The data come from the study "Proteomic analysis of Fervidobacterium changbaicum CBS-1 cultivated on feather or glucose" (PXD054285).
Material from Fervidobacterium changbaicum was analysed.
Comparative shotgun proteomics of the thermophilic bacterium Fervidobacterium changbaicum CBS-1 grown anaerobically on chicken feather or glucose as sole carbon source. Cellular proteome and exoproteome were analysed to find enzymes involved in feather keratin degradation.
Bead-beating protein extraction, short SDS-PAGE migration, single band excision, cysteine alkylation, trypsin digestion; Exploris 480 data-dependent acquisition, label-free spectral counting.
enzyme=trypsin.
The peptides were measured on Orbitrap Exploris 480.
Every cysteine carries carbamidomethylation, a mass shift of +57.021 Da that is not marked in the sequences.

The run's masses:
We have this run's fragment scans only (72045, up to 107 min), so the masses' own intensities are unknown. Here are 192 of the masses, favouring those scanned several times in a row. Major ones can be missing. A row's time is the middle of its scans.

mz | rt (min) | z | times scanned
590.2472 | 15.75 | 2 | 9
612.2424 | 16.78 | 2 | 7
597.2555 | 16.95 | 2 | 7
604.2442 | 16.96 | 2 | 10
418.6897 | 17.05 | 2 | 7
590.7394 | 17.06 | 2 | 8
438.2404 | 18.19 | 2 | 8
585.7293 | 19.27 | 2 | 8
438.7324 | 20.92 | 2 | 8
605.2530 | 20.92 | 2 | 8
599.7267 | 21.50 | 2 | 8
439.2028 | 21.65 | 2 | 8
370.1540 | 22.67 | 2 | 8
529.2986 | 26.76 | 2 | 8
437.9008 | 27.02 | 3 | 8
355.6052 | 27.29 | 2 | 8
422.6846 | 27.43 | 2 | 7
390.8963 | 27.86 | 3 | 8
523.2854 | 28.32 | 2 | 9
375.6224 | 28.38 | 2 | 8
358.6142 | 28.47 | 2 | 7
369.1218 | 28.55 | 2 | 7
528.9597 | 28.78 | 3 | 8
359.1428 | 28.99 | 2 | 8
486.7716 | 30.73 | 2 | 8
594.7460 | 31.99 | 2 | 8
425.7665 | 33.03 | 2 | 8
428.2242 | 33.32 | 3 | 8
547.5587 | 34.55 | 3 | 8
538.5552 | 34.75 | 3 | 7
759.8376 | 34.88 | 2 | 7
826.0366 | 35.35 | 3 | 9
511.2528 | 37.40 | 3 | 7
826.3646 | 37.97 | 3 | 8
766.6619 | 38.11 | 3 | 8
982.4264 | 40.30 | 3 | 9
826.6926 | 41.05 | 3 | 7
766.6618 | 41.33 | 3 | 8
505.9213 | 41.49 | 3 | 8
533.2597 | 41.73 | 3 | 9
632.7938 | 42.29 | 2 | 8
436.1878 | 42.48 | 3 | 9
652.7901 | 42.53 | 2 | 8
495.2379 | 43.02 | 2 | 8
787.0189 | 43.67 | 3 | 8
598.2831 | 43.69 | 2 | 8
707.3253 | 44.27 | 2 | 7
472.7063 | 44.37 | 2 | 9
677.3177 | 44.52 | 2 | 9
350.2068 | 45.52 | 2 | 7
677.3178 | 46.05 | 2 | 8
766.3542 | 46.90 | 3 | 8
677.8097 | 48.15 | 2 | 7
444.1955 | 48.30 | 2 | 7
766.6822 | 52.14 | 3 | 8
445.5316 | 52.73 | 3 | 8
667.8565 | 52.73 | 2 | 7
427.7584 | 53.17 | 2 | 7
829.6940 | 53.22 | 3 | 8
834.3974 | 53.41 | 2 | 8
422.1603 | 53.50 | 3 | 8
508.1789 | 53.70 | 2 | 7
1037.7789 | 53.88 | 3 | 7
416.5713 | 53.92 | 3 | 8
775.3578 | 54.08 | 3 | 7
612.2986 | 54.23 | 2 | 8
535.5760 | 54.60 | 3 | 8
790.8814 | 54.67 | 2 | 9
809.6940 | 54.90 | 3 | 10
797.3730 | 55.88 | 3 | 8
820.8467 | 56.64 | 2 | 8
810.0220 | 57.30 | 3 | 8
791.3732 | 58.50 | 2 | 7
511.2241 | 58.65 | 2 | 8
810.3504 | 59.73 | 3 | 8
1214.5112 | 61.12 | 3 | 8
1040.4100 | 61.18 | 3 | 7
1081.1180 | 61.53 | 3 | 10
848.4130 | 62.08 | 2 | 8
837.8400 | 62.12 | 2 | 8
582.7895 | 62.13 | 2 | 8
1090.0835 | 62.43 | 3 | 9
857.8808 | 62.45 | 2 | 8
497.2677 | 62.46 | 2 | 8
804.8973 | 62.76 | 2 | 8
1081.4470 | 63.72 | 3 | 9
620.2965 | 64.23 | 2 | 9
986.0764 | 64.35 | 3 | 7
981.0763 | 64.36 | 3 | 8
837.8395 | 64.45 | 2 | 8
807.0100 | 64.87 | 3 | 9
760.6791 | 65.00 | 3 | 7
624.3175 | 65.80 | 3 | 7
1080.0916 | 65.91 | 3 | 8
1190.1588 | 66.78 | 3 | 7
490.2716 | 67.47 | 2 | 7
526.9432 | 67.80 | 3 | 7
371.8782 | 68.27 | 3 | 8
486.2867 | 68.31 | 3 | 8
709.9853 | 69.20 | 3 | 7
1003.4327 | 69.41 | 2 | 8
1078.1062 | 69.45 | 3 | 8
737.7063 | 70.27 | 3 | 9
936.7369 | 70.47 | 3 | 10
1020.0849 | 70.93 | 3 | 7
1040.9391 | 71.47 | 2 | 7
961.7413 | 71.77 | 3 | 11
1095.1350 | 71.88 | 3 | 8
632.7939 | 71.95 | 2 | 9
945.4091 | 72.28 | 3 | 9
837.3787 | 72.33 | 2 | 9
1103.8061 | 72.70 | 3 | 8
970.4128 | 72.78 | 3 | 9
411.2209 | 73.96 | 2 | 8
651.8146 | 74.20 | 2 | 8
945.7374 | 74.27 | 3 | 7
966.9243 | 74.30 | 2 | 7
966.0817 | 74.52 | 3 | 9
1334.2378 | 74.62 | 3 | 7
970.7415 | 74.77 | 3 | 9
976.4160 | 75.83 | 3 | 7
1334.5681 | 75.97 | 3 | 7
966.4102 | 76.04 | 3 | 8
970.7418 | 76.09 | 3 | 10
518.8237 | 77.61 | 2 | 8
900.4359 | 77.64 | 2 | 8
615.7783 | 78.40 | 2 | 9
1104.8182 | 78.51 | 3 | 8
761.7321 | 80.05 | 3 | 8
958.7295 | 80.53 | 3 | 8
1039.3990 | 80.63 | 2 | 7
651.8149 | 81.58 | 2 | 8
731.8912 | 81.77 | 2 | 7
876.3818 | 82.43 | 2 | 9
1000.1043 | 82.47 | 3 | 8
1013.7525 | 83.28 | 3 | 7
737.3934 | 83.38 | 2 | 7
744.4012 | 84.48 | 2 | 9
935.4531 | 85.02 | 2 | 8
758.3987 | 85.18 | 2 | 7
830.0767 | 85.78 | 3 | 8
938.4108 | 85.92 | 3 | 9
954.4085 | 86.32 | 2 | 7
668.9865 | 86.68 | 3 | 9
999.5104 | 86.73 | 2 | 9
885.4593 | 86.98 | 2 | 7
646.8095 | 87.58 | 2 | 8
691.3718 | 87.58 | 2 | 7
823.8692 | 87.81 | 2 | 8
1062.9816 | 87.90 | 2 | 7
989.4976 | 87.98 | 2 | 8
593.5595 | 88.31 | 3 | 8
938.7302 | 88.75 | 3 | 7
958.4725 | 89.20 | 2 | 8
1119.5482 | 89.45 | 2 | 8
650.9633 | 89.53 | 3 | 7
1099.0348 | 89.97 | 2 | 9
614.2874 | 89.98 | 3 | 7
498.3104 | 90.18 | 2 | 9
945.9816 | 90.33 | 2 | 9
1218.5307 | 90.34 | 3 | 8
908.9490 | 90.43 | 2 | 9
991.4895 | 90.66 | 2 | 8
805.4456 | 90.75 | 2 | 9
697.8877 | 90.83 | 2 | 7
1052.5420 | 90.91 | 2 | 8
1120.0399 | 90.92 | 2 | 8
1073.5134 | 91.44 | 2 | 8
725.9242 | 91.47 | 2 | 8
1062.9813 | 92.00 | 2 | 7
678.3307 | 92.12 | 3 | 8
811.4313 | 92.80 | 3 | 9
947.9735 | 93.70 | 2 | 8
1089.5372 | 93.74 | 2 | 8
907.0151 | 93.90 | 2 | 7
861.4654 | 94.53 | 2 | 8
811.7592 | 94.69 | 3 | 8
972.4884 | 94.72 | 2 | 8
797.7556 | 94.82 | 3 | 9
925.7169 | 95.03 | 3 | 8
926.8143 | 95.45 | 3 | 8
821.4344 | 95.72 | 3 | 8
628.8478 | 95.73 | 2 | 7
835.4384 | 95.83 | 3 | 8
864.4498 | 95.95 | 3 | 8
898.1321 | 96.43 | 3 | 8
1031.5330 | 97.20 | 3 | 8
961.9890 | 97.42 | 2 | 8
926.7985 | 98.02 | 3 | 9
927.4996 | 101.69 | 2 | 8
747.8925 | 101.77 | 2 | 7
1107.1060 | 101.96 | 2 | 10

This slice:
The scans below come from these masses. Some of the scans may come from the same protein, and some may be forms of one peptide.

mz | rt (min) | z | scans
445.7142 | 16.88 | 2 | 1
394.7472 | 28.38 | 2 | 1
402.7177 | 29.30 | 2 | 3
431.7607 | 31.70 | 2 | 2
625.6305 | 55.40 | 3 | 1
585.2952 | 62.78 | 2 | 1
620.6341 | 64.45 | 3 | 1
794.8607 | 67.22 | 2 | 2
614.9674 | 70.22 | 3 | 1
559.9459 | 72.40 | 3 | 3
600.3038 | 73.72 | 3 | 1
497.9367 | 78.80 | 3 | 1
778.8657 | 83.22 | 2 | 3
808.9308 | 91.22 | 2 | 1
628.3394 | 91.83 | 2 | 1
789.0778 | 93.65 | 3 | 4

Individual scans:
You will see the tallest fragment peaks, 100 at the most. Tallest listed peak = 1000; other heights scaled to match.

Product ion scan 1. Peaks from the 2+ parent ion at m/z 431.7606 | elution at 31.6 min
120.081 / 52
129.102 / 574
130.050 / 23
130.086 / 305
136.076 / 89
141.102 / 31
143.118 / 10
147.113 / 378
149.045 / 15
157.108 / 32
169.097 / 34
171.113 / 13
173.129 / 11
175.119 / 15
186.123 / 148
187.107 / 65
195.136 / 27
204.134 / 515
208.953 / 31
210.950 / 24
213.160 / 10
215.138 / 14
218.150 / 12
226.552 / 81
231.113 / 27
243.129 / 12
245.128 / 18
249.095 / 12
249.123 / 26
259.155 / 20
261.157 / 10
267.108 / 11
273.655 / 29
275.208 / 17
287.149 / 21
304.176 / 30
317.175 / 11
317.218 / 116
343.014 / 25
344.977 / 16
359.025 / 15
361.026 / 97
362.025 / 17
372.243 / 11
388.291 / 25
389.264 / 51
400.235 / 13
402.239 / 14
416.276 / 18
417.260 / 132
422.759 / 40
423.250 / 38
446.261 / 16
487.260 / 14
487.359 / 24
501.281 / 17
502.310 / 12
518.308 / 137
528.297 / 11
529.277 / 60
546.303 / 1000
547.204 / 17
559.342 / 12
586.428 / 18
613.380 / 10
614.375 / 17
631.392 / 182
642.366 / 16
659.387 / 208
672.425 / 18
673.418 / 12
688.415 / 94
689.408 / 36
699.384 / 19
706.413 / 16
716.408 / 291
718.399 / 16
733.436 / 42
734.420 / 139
Best candidate: RFIEIGK
How sure: firm
From: Sugar ABC transporter substrate-binding protein (CBS1_03595, A0ABX5QR18)
Annotation: 120.08 [immonium F], 129.10 [y1-H2O+], 130.09 [y1-NH3+], 143.12 [internal IG-CO], 147.11 [y1+], 171.11 [internal IG], 186.12 [y2-H2O+], 187.11 [y2-NH3+], 204.13 [y2+], 261.16 [internal FI], 273.66 [b4++], 287.15 [b2-NH3+], 304.18 [b2+], 317.22 [y3+], 389.26 [a3+], 400.24 [b3-NH3+], 417.26 [b3+], 422.76 [precursor-H2O++], 423.25 [precursor-NH3++], 446.26 [y4+], 518.31 [a4+], 528.30 [b4-H2O+], 529.28 [b4-NH3+], 546.30 [b4+], 559.34 [y5+], 631.39 [a5+], 642.37 [b5-NH3+], 659.39 [b5+], 688.42 [a6+], 699.38 [b6-NH3+], 706.41 [y6+], 716.41 [b6+]

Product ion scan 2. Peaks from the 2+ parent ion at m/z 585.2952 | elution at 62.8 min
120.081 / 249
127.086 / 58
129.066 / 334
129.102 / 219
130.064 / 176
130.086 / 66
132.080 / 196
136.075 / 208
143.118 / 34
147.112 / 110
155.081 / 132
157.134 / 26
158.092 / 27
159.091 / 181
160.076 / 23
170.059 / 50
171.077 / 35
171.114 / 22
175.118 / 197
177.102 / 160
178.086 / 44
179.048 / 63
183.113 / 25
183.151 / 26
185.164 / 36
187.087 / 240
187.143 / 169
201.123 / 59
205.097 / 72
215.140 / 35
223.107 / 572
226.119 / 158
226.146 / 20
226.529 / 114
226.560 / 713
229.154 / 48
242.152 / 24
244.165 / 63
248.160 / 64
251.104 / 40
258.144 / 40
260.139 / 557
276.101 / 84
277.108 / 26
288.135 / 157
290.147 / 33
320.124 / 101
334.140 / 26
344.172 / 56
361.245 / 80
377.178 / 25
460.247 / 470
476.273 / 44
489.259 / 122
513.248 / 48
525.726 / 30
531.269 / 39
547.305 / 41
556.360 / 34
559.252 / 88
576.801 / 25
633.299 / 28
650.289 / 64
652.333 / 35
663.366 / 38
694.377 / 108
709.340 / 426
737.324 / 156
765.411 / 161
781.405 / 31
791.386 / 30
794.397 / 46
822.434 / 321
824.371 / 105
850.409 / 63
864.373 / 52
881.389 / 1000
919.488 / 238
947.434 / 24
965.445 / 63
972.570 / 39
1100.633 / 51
Best candidate: SYPGAFADLTK
How sure: firm
From: Sugar ABC transporter substrate-binding protein (CBS1_03595, A0ABX5QR18)
Annotation: 120.08 [immonium F], 129.10 [y1-H2O+], 130.09 [y1-NH3+], 136.08 [immonium Y], 147.11 [y1+], 223.11 [a2+], 226.12 [internal PGA], 248.16 [y2+], 251.10 [b2+], 290.15 [internal AFA], 334.14 [internal FAD], 361.25 [y3+], 460.25 [y9++], 476.27 [y4+], 547.31 [y5+], 559.25 [internal PGAFAD], 694.38 [y6+], 765.41 [y7+], 822.43 [y8+], 919.49 [y9+]

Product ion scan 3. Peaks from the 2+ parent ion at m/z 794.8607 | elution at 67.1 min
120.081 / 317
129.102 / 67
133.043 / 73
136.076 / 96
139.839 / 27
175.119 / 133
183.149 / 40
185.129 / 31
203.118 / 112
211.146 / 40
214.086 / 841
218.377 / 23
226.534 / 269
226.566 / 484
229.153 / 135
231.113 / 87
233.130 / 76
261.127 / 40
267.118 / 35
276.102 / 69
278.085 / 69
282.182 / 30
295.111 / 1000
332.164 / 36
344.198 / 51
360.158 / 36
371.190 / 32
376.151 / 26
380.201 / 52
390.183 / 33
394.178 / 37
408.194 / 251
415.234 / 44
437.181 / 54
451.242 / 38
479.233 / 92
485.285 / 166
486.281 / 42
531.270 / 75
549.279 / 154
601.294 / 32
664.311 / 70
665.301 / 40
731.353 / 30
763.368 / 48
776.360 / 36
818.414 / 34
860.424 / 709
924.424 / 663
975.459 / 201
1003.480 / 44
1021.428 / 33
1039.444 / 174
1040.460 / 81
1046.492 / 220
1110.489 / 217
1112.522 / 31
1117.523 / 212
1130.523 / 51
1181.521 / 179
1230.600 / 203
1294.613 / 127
Best candidate: FM[Oxidation]IAADPYDGGLM[Oxidation]R
How sure: firm
From: Sugar ABC transporter substrate-binding protein (CBS1_03595, A0ABX5QR18)
Annotation: 120.08 [immonium F], 136.08 [immonium Y], 175.12 [y1+], 185.13 [internal IA], 231.11 [b2-CH4SO+], 233.13 [internal M[Oxidation]I-CO], 261.13 [internal M[Oxidation]I], 267.12 [a2+], 295.11 [b2+], 332.16 [internal M[Oxidation]IA], 344.20 [b3-CH4SO+], 371.19 [internal IAAD], 376.15 [internal DPY], 380.20 [a3+], 390.18 [b3-H2O+], 408.19 [b3+], 415.23 [b4-CH4SO+], 479.23 [b4+], 485.29 [y5-CH4SO+], 549.28 [y5+], 601.29 [b6-CH4SO+], 664.31 [y6+], 665.30 [b6+], 763.37 [y7-CH4SO+], 860.42 [y8-CH4SO+], 924.42 [y8+], 975.46 [y9-CH4SO+], 1021.43 [y9-H2O+], 1039.44 [y9+], 1046.49 [y10-CH4SO+], 1110.49 [y10+], 1117.52 [y11-CH4SO+], 1181.52 [y11+], 1294.61 [y12+]

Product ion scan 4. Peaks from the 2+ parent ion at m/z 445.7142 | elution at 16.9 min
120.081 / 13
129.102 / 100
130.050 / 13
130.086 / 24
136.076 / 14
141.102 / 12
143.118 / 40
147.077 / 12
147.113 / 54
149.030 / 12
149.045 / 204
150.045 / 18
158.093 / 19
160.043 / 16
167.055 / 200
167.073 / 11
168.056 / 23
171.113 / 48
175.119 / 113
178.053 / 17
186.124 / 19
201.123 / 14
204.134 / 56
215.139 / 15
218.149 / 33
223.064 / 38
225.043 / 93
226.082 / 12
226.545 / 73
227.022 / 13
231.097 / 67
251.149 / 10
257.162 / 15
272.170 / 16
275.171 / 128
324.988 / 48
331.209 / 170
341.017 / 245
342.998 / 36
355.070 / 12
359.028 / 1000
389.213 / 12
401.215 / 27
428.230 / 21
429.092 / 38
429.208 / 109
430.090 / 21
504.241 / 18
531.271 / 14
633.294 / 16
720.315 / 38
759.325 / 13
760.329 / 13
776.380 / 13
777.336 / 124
Best candidate: IGSEDVDR
How sure: good
From: GGDEF domain-containing protein (CBS1_00400, A0ABX5QPN3)
Annotation: 143.12 [a2+], 158.09 [y1-NH3+], 171.11 [b2+], 175.12 [y1+], 389.21 [y3+], 504.24 [y4+], 720.32 [y6+], 759.33 [y7-H2O+], 777.34 [y7+]

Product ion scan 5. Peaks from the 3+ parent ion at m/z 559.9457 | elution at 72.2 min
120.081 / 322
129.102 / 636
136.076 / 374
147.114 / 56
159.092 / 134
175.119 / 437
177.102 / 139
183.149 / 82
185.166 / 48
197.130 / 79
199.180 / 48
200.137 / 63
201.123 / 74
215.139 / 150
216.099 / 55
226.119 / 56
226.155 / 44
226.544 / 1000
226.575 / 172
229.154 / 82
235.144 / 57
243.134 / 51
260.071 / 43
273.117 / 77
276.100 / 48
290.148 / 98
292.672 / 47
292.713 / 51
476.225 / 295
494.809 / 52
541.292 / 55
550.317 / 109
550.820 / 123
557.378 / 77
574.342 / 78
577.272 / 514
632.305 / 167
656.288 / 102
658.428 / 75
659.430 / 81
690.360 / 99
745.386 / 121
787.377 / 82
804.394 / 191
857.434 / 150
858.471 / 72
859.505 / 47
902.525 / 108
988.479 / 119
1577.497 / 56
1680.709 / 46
Best candidate: GFKPSDLENITWDR
How sure: firm
From: Sugar ABC transporter substrate-binding protein (CBS1_03595, A0ABX5QR18)
Annotation: 120.08 [immonium F], 159.09 [immonium W], 175.12 [y1+], 177.10 [a2+], 273.12 [y2-NH3+], 290.15 [y2+], 476.23 [y3+], 577.27 [y4+], 632.31 [b6+], 656.29 [internal PSDLEN], 690.36 [y5+], 745.39 [b7+], 787.38 [y6-NH3+], 804.39 [y6+], 988.48 [b9+]

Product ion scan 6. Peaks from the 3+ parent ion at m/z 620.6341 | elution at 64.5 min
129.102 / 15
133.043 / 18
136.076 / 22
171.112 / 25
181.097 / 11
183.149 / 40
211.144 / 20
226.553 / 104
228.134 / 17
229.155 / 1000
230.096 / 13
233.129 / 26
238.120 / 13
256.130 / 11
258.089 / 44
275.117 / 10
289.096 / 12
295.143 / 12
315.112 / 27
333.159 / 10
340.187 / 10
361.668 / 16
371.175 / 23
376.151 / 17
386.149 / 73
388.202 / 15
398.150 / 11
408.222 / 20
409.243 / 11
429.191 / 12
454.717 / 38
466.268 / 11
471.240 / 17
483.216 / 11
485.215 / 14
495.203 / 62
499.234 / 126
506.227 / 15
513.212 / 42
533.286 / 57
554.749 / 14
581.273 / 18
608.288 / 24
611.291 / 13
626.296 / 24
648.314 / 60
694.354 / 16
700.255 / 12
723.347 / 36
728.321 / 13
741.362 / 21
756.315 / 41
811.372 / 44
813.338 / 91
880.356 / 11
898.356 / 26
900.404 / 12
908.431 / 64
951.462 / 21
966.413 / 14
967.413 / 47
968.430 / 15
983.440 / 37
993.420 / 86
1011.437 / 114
Best candidate: TGKFM[Oxidation]IAADPYDGGLMR picked at isotope +1
How sure: good
From: Sugar ABC transporter substrate-binding protein (CBS1_03595, A0ABX5QR18)
Annotation: 136.08 [immonium Y], 454.72 [y8++], 533.29 [y5+], 581.27 [b5+], 648.31 [y6+], 694.35 [b6+], 811.37 [y7+], 908.43 [y8+], 951.46 [b9+]

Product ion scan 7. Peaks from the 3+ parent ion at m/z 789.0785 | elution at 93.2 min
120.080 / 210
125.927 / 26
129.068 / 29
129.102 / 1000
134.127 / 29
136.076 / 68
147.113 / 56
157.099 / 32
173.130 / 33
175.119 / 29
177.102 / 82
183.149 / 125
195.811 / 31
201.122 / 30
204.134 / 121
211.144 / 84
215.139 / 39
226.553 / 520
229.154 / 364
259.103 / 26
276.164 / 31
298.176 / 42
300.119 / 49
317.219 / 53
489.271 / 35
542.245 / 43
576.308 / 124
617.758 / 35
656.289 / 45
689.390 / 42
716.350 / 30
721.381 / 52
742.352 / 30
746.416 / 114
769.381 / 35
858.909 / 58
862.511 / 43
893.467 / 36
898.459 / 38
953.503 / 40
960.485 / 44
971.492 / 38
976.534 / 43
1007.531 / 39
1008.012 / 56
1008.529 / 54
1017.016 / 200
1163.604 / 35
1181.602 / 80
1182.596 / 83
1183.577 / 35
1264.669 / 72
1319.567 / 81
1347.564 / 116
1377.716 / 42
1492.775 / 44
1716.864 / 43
Relative to scan 5, this peptide measures about 687.40 Da heavier. Shifted by that mass: that scan's y1+ to 862.51 (y7+ here), y3+ to 1163.60 (y9+ here), y4+ to 1264.67 (y10+ here).
Best candidate: GFKPSDLENITWDRFIEIGK
How sure: firm
From: Sugar ABC transporter substrate-binding protein (CBS1_03595, A0ABX5QR18)
Annotation: 120.08 [immonium F], 129.10 [y1-H2O+], 147.11 [y1+], 177.10 [a2+], 204.13 [y2+], 300.12 [internal PSD], 317.22 [y3+], 489.27 [y8++], 542.25 [internal PSDLE], 656.29 [internal PSDLEN], 689.39 [y11++], 746.42 [y12++], 862.51 [y7+], 960.49 [b16++], 1008.01 [y17-H2O++], 1017.02 [y17++], 1163.60 [y9+], 1264.67 [y10+], 1716.86 [y14-NH3+]

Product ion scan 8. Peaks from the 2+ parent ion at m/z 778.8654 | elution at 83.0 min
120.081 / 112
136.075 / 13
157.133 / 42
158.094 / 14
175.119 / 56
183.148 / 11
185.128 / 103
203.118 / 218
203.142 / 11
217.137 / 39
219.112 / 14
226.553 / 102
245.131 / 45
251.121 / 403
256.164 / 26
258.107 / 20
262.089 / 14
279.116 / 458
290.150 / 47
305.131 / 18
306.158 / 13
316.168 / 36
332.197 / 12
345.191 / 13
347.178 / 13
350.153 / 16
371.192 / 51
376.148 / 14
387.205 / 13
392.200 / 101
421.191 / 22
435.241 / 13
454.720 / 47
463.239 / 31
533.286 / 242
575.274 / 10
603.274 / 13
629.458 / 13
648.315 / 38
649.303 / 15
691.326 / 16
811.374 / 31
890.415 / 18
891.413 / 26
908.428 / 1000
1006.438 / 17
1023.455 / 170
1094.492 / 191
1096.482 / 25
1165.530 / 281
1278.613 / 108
Best candidate: FMIAADPYDGGLMR
How sure: firm
From: Sugar ABC transporter substrate-binding protein (CBS1_03595, A0ABX5QR18)
Annotation: 120.08 [immonium F], 136.08 [immonium Y], 157.13 [internal IA-CO], 158.09 [y1-NH3+], 175.12 [y1+], 185.13 [internal IA], 217.14 [internal MI-CO], 245.13 [internal MI], 251.12 [a2+], 256.16 [internal IAA], 258.11 [internal AAD], 279.12 [b2+], 306.16 [y2+], 316.17 [internal MIA], 371.19 [internal IAAD], 376.15 [internal DPY], 387.21 [internal MIAA], 392.20 [b3+], 435.24 [a4+], 454.72 [y8++], 463.24 [b4+], 533.29 [y5+], 603.27 [internal PYDGGL], 648.32 [y6+], 649.30 [b6+], 811.37 [y7+], 890.42 [y8-H2O+], 891.41 [b8-H2O+], 908.43 [y8+], 1006.44 [b9-H2O+], 1023.46 [y9+], 1094.49 [y10+], 1165.53 [y11+], 1278.61 [y12+]

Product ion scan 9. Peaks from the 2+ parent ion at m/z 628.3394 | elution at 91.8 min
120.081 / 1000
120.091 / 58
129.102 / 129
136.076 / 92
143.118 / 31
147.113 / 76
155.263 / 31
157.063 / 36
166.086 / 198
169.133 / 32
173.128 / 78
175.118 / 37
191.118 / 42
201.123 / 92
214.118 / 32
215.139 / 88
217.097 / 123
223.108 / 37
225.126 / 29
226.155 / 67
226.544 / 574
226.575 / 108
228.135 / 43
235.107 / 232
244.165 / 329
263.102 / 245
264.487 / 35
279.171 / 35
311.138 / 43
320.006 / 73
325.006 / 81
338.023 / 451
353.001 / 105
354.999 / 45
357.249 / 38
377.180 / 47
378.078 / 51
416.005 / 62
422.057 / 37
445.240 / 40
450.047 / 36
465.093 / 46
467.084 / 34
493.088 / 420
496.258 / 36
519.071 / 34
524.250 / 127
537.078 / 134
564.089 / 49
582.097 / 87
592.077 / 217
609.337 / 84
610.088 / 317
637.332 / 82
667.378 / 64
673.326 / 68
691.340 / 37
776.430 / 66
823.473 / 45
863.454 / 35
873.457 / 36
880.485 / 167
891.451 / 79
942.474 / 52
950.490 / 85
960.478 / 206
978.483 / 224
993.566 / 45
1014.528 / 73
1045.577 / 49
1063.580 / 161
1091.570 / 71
Best candidate: FDLGGVYFIPK
How sure: firm
From: GGDEF domain-containing protein (CBS1_00400, A0ABX5QPN3)
Annotation: 120.08 [immonium F], 129.10 [y1-H2O+], 136.08 [immonium Y], 147.11 [y1+], 214.12 [internal GGV], 226.16 [y2-H2O+], 228.14 [internal LGG], 235.11 [a2+], 244.17 [y2+], 263.10 [b2+], 357.25 [y3+], 377.18 [internal GGVY], 667.38 [y5+], 823.47 [y7+], 863.45 [y8-NH3+], 880.49 [y8+], 993.57 [y9+], 1091.57 [b10-H2O+]

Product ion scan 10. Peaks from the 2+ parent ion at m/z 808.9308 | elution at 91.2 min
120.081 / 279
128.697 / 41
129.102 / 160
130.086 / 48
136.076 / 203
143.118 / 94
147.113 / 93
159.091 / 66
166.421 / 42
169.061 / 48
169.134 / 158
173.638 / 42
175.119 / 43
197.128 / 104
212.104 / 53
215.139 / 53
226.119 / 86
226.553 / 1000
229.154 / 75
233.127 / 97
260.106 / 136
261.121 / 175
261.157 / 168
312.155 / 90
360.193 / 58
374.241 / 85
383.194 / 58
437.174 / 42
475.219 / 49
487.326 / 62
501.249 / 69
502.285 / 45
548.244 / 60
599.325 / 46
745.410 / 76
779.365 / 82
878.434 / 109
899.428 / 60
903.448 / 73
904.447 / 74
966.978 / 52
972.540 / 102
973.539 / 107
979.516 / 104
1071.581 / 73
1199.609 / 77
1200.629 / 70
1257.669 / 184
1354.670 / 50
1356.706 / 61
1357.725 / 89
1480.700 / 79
Best candidate: YPVDAVNLEEILNK
How sure: firm
From: GGDEF domain-containing protein (CBS1_00400, A0ABX5QPN3)
Annotation: 129.10 [y1-H2O+], 130.09 [y1-NH3+], 136.08 [immonium Y], 147.11 [y1+], 233.13 [a2+], 261.12 [b2+], 261.16 [y2+], 312.16 [internal PVD], 360.19 [b3+], 374.24 [y3+], 383.19 [internal PVDA], 475.22 [b4+], 487.33 [y4+], 745.41 [y6+], 972.54 [y8+], 973.54 [y8+ isotope], 1257.67 [y11+], 1356.71 [b12+]

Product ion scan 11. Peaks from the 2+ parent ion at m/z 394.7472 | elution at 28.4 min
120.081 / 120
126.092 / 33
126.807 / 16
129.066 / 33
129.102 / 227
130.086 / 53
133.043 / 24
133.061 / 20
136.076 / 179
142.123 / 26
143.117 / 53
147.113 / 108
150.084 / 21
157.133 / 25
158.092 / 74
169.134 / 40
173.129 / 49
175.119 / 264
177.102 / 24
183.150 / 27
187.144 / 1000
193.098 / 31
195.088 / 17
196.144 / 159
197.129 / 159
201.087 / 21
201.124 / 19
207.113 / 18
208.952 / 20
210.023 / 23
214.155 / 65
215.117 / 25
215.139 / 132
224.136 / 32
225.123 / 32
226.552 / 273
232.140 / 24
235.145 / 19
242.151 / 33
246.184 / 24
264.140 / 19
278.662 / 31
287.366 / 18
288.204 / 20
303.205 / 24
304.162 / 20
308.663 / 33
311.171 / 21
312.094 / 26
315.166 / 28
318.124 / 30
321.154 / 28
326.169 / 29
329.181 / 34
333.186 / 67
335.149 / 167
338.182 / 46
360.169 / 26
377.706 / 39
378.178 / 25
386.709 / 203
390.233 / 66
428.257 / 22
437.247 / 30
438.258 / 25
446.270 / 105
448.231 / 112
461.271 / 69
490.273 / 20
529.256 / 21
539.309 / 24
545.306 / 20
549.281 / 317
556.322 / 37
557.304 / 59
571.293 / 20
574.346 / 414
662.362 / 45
Best candidate: TILASGVK
How sure: firm
From: Sugar ABC transporter substrate-binding protein (CBS1_03595, A0ABX5QR18)
Annotation: 129.10 [y1-H2O+], 130.09 [y1-NH3+], 147.11 [y1+], 187.14 [a2+], 197.13 [b2-H2O+], 215.14 [b2+], 246.18 [y2+], 303.21 [y3+], 315.17 [internal ASGV], 329.18 [internal LASG], 390.23 [y4+], 461.27 [y5+], 574.35 [y6+]

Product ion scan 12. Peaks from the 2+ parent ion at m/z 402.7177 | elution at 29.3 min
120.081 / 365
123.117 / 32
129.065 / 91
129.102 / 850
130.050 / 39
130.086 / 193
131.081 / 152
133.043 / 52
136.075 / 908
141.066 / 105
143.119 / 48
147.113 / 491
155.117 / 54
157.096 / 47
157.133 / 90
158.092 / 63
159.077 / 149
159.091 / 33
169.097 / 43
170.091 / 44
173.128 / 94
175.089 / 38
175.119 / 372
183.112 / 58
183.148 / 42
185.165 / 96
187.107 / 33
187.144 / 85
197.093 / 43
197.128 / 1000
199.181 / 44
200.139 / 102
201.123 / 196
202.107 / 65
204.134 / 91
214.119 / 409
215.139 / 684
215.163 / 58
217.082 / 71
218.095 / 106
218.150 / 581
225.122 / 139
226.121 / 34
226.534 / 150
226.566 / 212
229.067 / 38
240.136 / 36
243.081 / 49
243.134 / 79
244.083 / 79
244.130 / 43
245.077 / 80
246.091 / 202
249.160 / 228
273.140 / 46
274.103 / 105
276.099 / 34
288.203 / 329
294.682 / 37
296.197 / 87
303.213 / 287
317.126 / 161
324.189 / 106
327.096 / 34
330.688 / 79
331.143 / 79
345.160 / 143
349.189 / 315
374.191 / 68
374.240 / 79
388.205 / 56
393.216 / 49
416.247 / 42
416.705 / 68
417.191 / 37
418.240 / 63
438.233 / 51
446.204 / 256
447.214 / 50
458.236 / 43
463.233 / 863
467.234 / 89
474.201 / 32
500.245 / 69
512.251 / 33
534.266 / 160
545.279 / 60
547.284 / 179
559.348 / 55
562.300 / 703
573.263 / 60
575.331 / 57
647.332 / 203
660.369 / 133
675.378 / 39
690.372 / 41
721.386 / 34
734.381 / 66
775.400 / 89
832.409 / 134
Best candidate: ELVNMAK
How sure: tentative
Competing matches: EIVNMAK (tentative)
The sequence fits with Ile and with Leu.
From: Sugar ABC transporter substrate-binding protein (CBS1_03595, A0ABX5QR18)
Annotation (top candidate): 129.10 [y1-H2O+], 130.09 [y1-NH3+], 147.11 [y1+], 200.14 [y2-H2O+], 201.12 [y2-NH3+], 215.14 [a2+], 218.15 [y2+], 225.12 [b2-H2O+], 243.13 [b2+], 273.14 [y5-NH3++], 317.13 [internal NMA], 324.19 [b3-H2O+], 345.16 [internal VNM], 349.19 [y3+], 438.23 [b4-H2O+], 446.20 [y4-NH3+], 463.23 [y4+], 545.28 [y5-NH3+], 562.30 [y5+]

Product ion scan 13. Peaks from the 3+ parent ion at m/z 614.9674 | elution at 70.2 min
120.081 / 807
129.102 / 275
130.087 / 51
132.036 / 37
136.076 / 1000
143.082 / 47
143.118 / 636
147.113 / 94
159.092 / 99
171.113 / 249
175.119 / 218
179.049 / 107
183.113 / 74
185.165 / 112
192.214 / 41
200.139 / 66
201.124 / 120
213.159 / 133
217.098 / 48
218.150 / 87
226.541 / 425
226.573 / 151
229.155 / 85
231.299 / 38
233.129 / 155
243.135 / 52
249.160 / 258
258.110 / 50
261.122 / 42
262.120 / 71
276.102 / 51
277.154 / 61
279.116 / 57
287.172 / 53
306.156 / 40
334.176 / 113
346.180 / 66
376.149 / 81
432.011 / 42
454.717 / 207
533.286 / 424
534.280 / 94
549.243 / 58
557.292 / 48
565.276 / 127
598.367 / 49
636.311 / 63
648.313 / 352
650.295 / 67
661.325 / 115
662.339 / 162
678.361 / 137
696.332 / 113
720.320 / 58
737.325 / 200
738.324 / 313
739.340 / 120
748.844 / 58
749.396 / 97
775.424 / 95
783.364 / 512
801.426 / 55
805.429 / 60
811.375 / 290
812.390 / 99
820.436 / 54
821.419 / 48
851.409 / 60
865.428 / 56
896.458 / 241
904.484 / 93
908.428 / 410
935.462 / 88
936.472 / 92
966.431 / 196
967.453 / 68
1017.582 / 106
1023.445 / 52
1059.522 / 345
Relative to scan 8, the neutral mass is about 286.16 Da heavier. Shared peaks include scan 8's y1+, y2+, y5+, y6+, y7+, y8+, y8++ and y9+. Shifted by that mass: that scan's b2+ to 565.28 (b5+ here), b3+ to 678.36 (b6+ here), b4+ to 749.40 (b7+ here), b6+ to 935.46 (b9+ here).
Best candidate: TGKFMIAADPYDGGLMR
How sure: firm
From: Sugar ABC transporter substrate-binding protein (CBS1_03595, A0ABX5QR18)
Annotation: 120.08 [immonium F], 136.08 [immonium Y], 175.12 [y1+], 258.11 [internal AAD], 287.17 [b3+], 306.16 [y2+], 376.15 [internal DPY], 454.72 [y8++], 533.29 [y5+], 565.28 [b5+], 648.31 [y6+], 678.36 [b6+], 696.33 [y13-H2O++], 749.40 [b7+], 811.38 [y7+], 820.44 [b8+], 908.43 [y8+], 935.46 [b9+], 936.47 [b9+ isotope], 1023.45 [y9+]

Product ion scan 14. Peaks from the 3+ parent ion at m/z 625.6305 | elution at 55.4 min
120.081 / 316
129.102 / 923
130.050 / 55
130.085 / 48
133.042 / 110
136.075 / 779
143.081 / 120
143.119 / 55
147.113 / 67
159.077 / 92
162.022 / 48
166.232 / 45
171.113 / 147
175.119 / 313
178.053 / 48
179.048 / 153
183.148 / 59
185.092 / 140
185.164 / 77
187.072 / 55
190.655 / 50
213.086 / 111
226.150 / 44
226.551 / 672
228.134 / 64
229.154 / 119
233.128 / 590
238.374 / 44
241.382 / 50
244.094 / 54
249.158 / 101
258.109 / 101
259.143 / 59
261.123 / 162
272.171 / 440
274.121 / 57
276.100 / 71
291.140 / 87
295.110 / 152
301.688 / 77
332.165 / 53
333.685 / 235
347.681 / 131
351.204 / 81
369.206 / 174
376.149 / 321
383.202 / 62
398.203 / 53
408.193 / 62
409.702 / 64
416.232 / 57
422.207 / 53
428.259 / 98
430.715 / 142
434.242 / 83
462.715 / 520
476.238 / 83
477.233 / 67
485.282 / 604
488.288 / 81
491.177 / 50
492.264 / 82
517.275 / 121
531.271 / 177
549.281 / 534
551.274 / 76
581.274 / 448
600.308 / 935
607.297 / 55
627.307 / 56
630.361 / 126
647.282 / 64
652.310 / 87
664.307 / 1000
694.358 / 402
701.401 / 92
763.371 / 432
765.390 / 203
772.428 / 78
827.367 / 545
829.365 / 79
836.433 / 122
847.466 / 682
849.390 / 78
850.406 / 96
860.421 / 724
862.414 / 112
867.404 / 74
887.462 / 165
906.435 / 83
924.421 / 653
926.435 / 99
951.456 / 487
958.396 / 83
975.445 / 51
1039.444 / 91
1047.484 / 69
Against scan 3, the neutral mass is about 286.16 Da heavier. The peaks in common include scan 3's y1+, y5+, y6+, y8+ and y9+. Moved by the same mass: scan 3's b2+ to 581.27 (b5+ here), b3+ to 694.36 (b6+ here), b4+ to 765.39 (b7+ here), b6+ to 951.46 (b9+ here).
Best candidate: TGKFM[Oxidation]IAADPYDGGLM[Oxidation]R
How sure: firm
From: Sugar ABC transporter substrate-binding protein (CBS1_03595, A0ABX5QR18)
Annotation: 120.08 [immonium F], 136.08 [immonium Y], 159.08 [b2+], 175.12 [y1+], 228.13 [internal GGL], 258.11 [internal AAD], 291.14 [b5++], 332.17 [internal M[Oxidation]IA], 347.68 [b6++], 376.15 [internal DPY], 383.20 [b7++], 408.19 [internal FM[Oxidation]I], 416.23 [b4-H2O+], 428.26 [y4-CH4SO+], 430.72 [y8-CH4SO++], 434.24 [b4+], 462.72 [y8++], 476.24 [b9++], 485.28 [y5-CH4SO+], 491.18 [internal DPYD], 492.26 [y4+], 517.28 [b5-CH4SO+], 549.28 [y5+], 581.27 [b5+], 600.31 [y6-CH4SO+], 630.36 [b6-CH4SO+], 647.28 [y6-NH3+], 664.31 [y6+], 694.36 [b6+], 701.40 [b7-CH4SO+], 763.37 [y7-CH4SO+], 765.39 [b7+], 772.43 [b8-CH4SO+], 827.37 [y7+], 836.43 [b8+], 860.42 [y8-CH4SO+], 887.46 [b9-CH4SO+], 924.42 [y8+], 951.46 [b9+], 975.45 [y9-CH4SO+], 1039.44 [y9+]

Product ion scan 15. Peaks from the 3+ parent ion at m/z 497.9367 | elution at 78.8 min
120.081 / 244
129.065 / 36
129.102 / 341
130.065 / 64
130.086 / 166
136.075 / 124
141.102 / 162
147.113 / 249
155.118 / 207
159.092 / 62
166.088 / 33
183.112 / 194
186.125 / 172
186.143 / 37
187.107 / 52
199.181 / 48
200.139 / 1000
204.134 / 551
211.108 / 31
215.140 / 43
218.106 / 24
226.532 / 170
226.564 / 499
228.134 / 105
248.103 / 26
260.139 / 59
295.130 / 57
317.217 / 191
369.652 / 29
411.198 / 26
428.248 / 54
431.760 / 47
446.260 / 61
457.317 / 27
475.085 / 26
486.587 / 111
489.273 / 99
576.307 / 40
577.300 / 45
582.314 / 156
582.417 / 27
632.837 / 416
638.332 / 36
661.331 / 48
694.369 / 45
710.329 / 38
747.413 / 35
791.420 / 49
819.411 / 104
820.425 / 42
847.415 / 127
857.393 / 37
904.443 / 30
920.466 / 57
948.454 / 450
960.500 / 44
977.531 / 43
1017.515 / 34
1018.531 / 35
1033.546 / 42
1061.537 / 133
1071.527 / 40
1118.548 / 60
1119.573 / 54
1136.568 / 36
Relative to scan 1, this peptide measures about 629.28 Da heavier. Recurring here: scan 1's y1+, y2+, y3+ and y4+.
Best candidate: NITWDRFIEIGK
How sure: firm
From: Sugar ABC transporter substrate-binding protein (CBS1_03595, A0ABX5QR18)
Annotation: 120.08 [immonium F], 129.10 [y1-H2O+], 130.09 [y1-NH3+], 147.11 [y1+], 159.09 [immonium W], 186.13 [y2-H2O+], 187.11 [y2-NH3+], 200.14 [a2+], 204.13 [y2+], 211.11 [b2-NH3+], 215.14 [internal IT], 228.13 [b2+], 317.22 [y3+], 428.25 [y4-H2O+], 431.76 [y7++], 446.26 [y4+], 489.27 [y8++], 582.31 [y9++], 632.84 [y10++], 977.53 [y8+]

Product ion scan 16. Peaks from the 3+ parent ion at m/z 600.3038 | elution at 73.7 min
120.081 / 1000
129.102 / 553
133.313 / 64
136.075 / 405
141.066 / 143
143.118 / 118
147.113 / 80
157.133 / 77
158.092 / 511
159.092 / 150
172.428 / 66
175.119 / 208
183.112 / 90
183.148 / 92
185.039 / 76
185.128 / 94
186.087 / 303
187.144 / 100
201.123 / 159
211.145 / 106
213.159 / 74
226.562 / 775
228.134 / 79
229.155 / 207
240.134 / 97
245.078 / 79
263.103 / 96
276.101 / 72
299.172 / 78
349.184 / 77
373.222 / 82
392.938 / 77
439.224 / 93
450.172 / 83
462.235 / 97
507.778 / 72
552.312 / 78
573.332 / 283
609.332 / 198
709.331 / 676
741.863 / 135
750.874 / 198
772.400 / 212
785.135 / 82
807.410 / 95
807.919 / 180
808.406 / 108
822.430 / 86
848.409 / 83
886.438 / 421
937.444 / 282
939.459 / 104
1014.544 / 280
Best candidate: NAIEDEIKNYGLYTR
How sure: firm
From: GGDEF domain-containing protein (CBS1_00400, A0ABX5QPN3)
Annotation: 136.08 [immonium Y], 158.09 [a2+], 175.12 [y1+], 186.09 [b2+], 299.17 [b3+], 439.22 [y3+], 507.78 [y8++], 552.31 [y4+], 609.33 [y5+], 741.86 [y12-H2O++], 750.87 [y12++], 772.40 [y6+], 807.41 [y13++], 807.92 [y13++ isotope], 886.44 [y7+], 1014.54 [y8+]

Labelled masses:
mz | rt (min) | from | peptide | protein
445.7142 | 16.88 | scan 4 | IGSEDVDR | GGDEF domain-containing protein (A0ABX5QPN3)
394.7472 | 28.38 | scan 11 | TILASGVK | Sugar ABC transporter substrate-binding protein (A0ABX5QR18)
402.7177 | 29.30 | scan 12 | ELVNMAK (I or L uncertain) | Sugar ABC transporter substrate-binding protein (A0ABX5QR18)
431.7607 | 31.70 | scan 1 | RFIEIGK | Sugar ABC transporter substrate-binding protein (A0ABX5QR18)
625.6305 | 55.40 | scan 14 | TGKFM[Oxidation]IAADPYDGGLM[Oxidation]R | Sugar ABC transporter substrate-binding protein (A0ABX5QR18)
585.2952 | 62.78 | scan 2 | SYPGAFADLTK | Sugar ABC transporter substrate-binding protein (A0ABX5QR18)
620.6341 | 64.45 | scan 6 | TGKFM[Oxidation]IAADPYDGGLMR picked at isotope +1 | Sugar ABC transporter substrate-binding protein (A0ABX5QR18)
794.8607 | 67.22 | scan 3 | FM[Oxidation]IAADPYDGGLM[Oxidation]R | Sugar ABC transporter substrate-binding protein (A0ABX5QR18)
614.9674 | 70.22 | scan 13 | TGKFMIAADPYDGGLMR | Sugar ABC transporter substrate-binding protein (A0ABX5QR18)
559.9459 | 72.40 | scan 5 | GFKPSDLENITWDR | Sugar ABC transporter substrate-binding protein (A0ABX5QR18)
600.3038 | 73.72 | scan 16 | NAIEDEIKNYGLYTR | GGDEF domain-containing protein (A0ABX5QPN3)
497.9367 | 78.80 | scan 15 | NITWDRFIEIGK | Sugar ABC transporter substrate-binding protein (A0ABX5QR18)
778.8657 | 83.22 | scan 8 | FMIAADPYDGGLMR | Sugar ABC transporter substrate-binding protein (A0ABX5QR18)
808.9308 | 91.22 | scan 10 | YPVDAVNLEEILNK | GGDEF domain-containing protein (A0ABX5QPN3)
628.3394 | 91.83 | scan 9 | FDLGGVYFIPK | GGDEF domain-containing protein (A0ABX5QPN3)
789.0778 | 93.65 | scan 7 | GFKPSDLENITWDRFIEIGK | Sugar ABC transporter substrate-binding protein (A0ABX5QR18)

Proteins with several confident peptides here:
- Scans 1, 2, 3, 5, 6, 7, 8, 11, 12, 13, 14 and 15: 9 peptides of Sugar ABC transporter substrate-binding protein (CBS1_03595, A0ABX5QR18). These scans cover residues 58-64, 73-80, 100-110, 154-173 and 179-195 of its 419 residues.
- Scans 4, 9, 10 and 16: 4 peptides of GGDEF domain-containing protein (CBS1_00400, A0ABX5QPN3). These scans cover residues 236-243, 307-317, 459-473 and 517-530 of its 549 residues.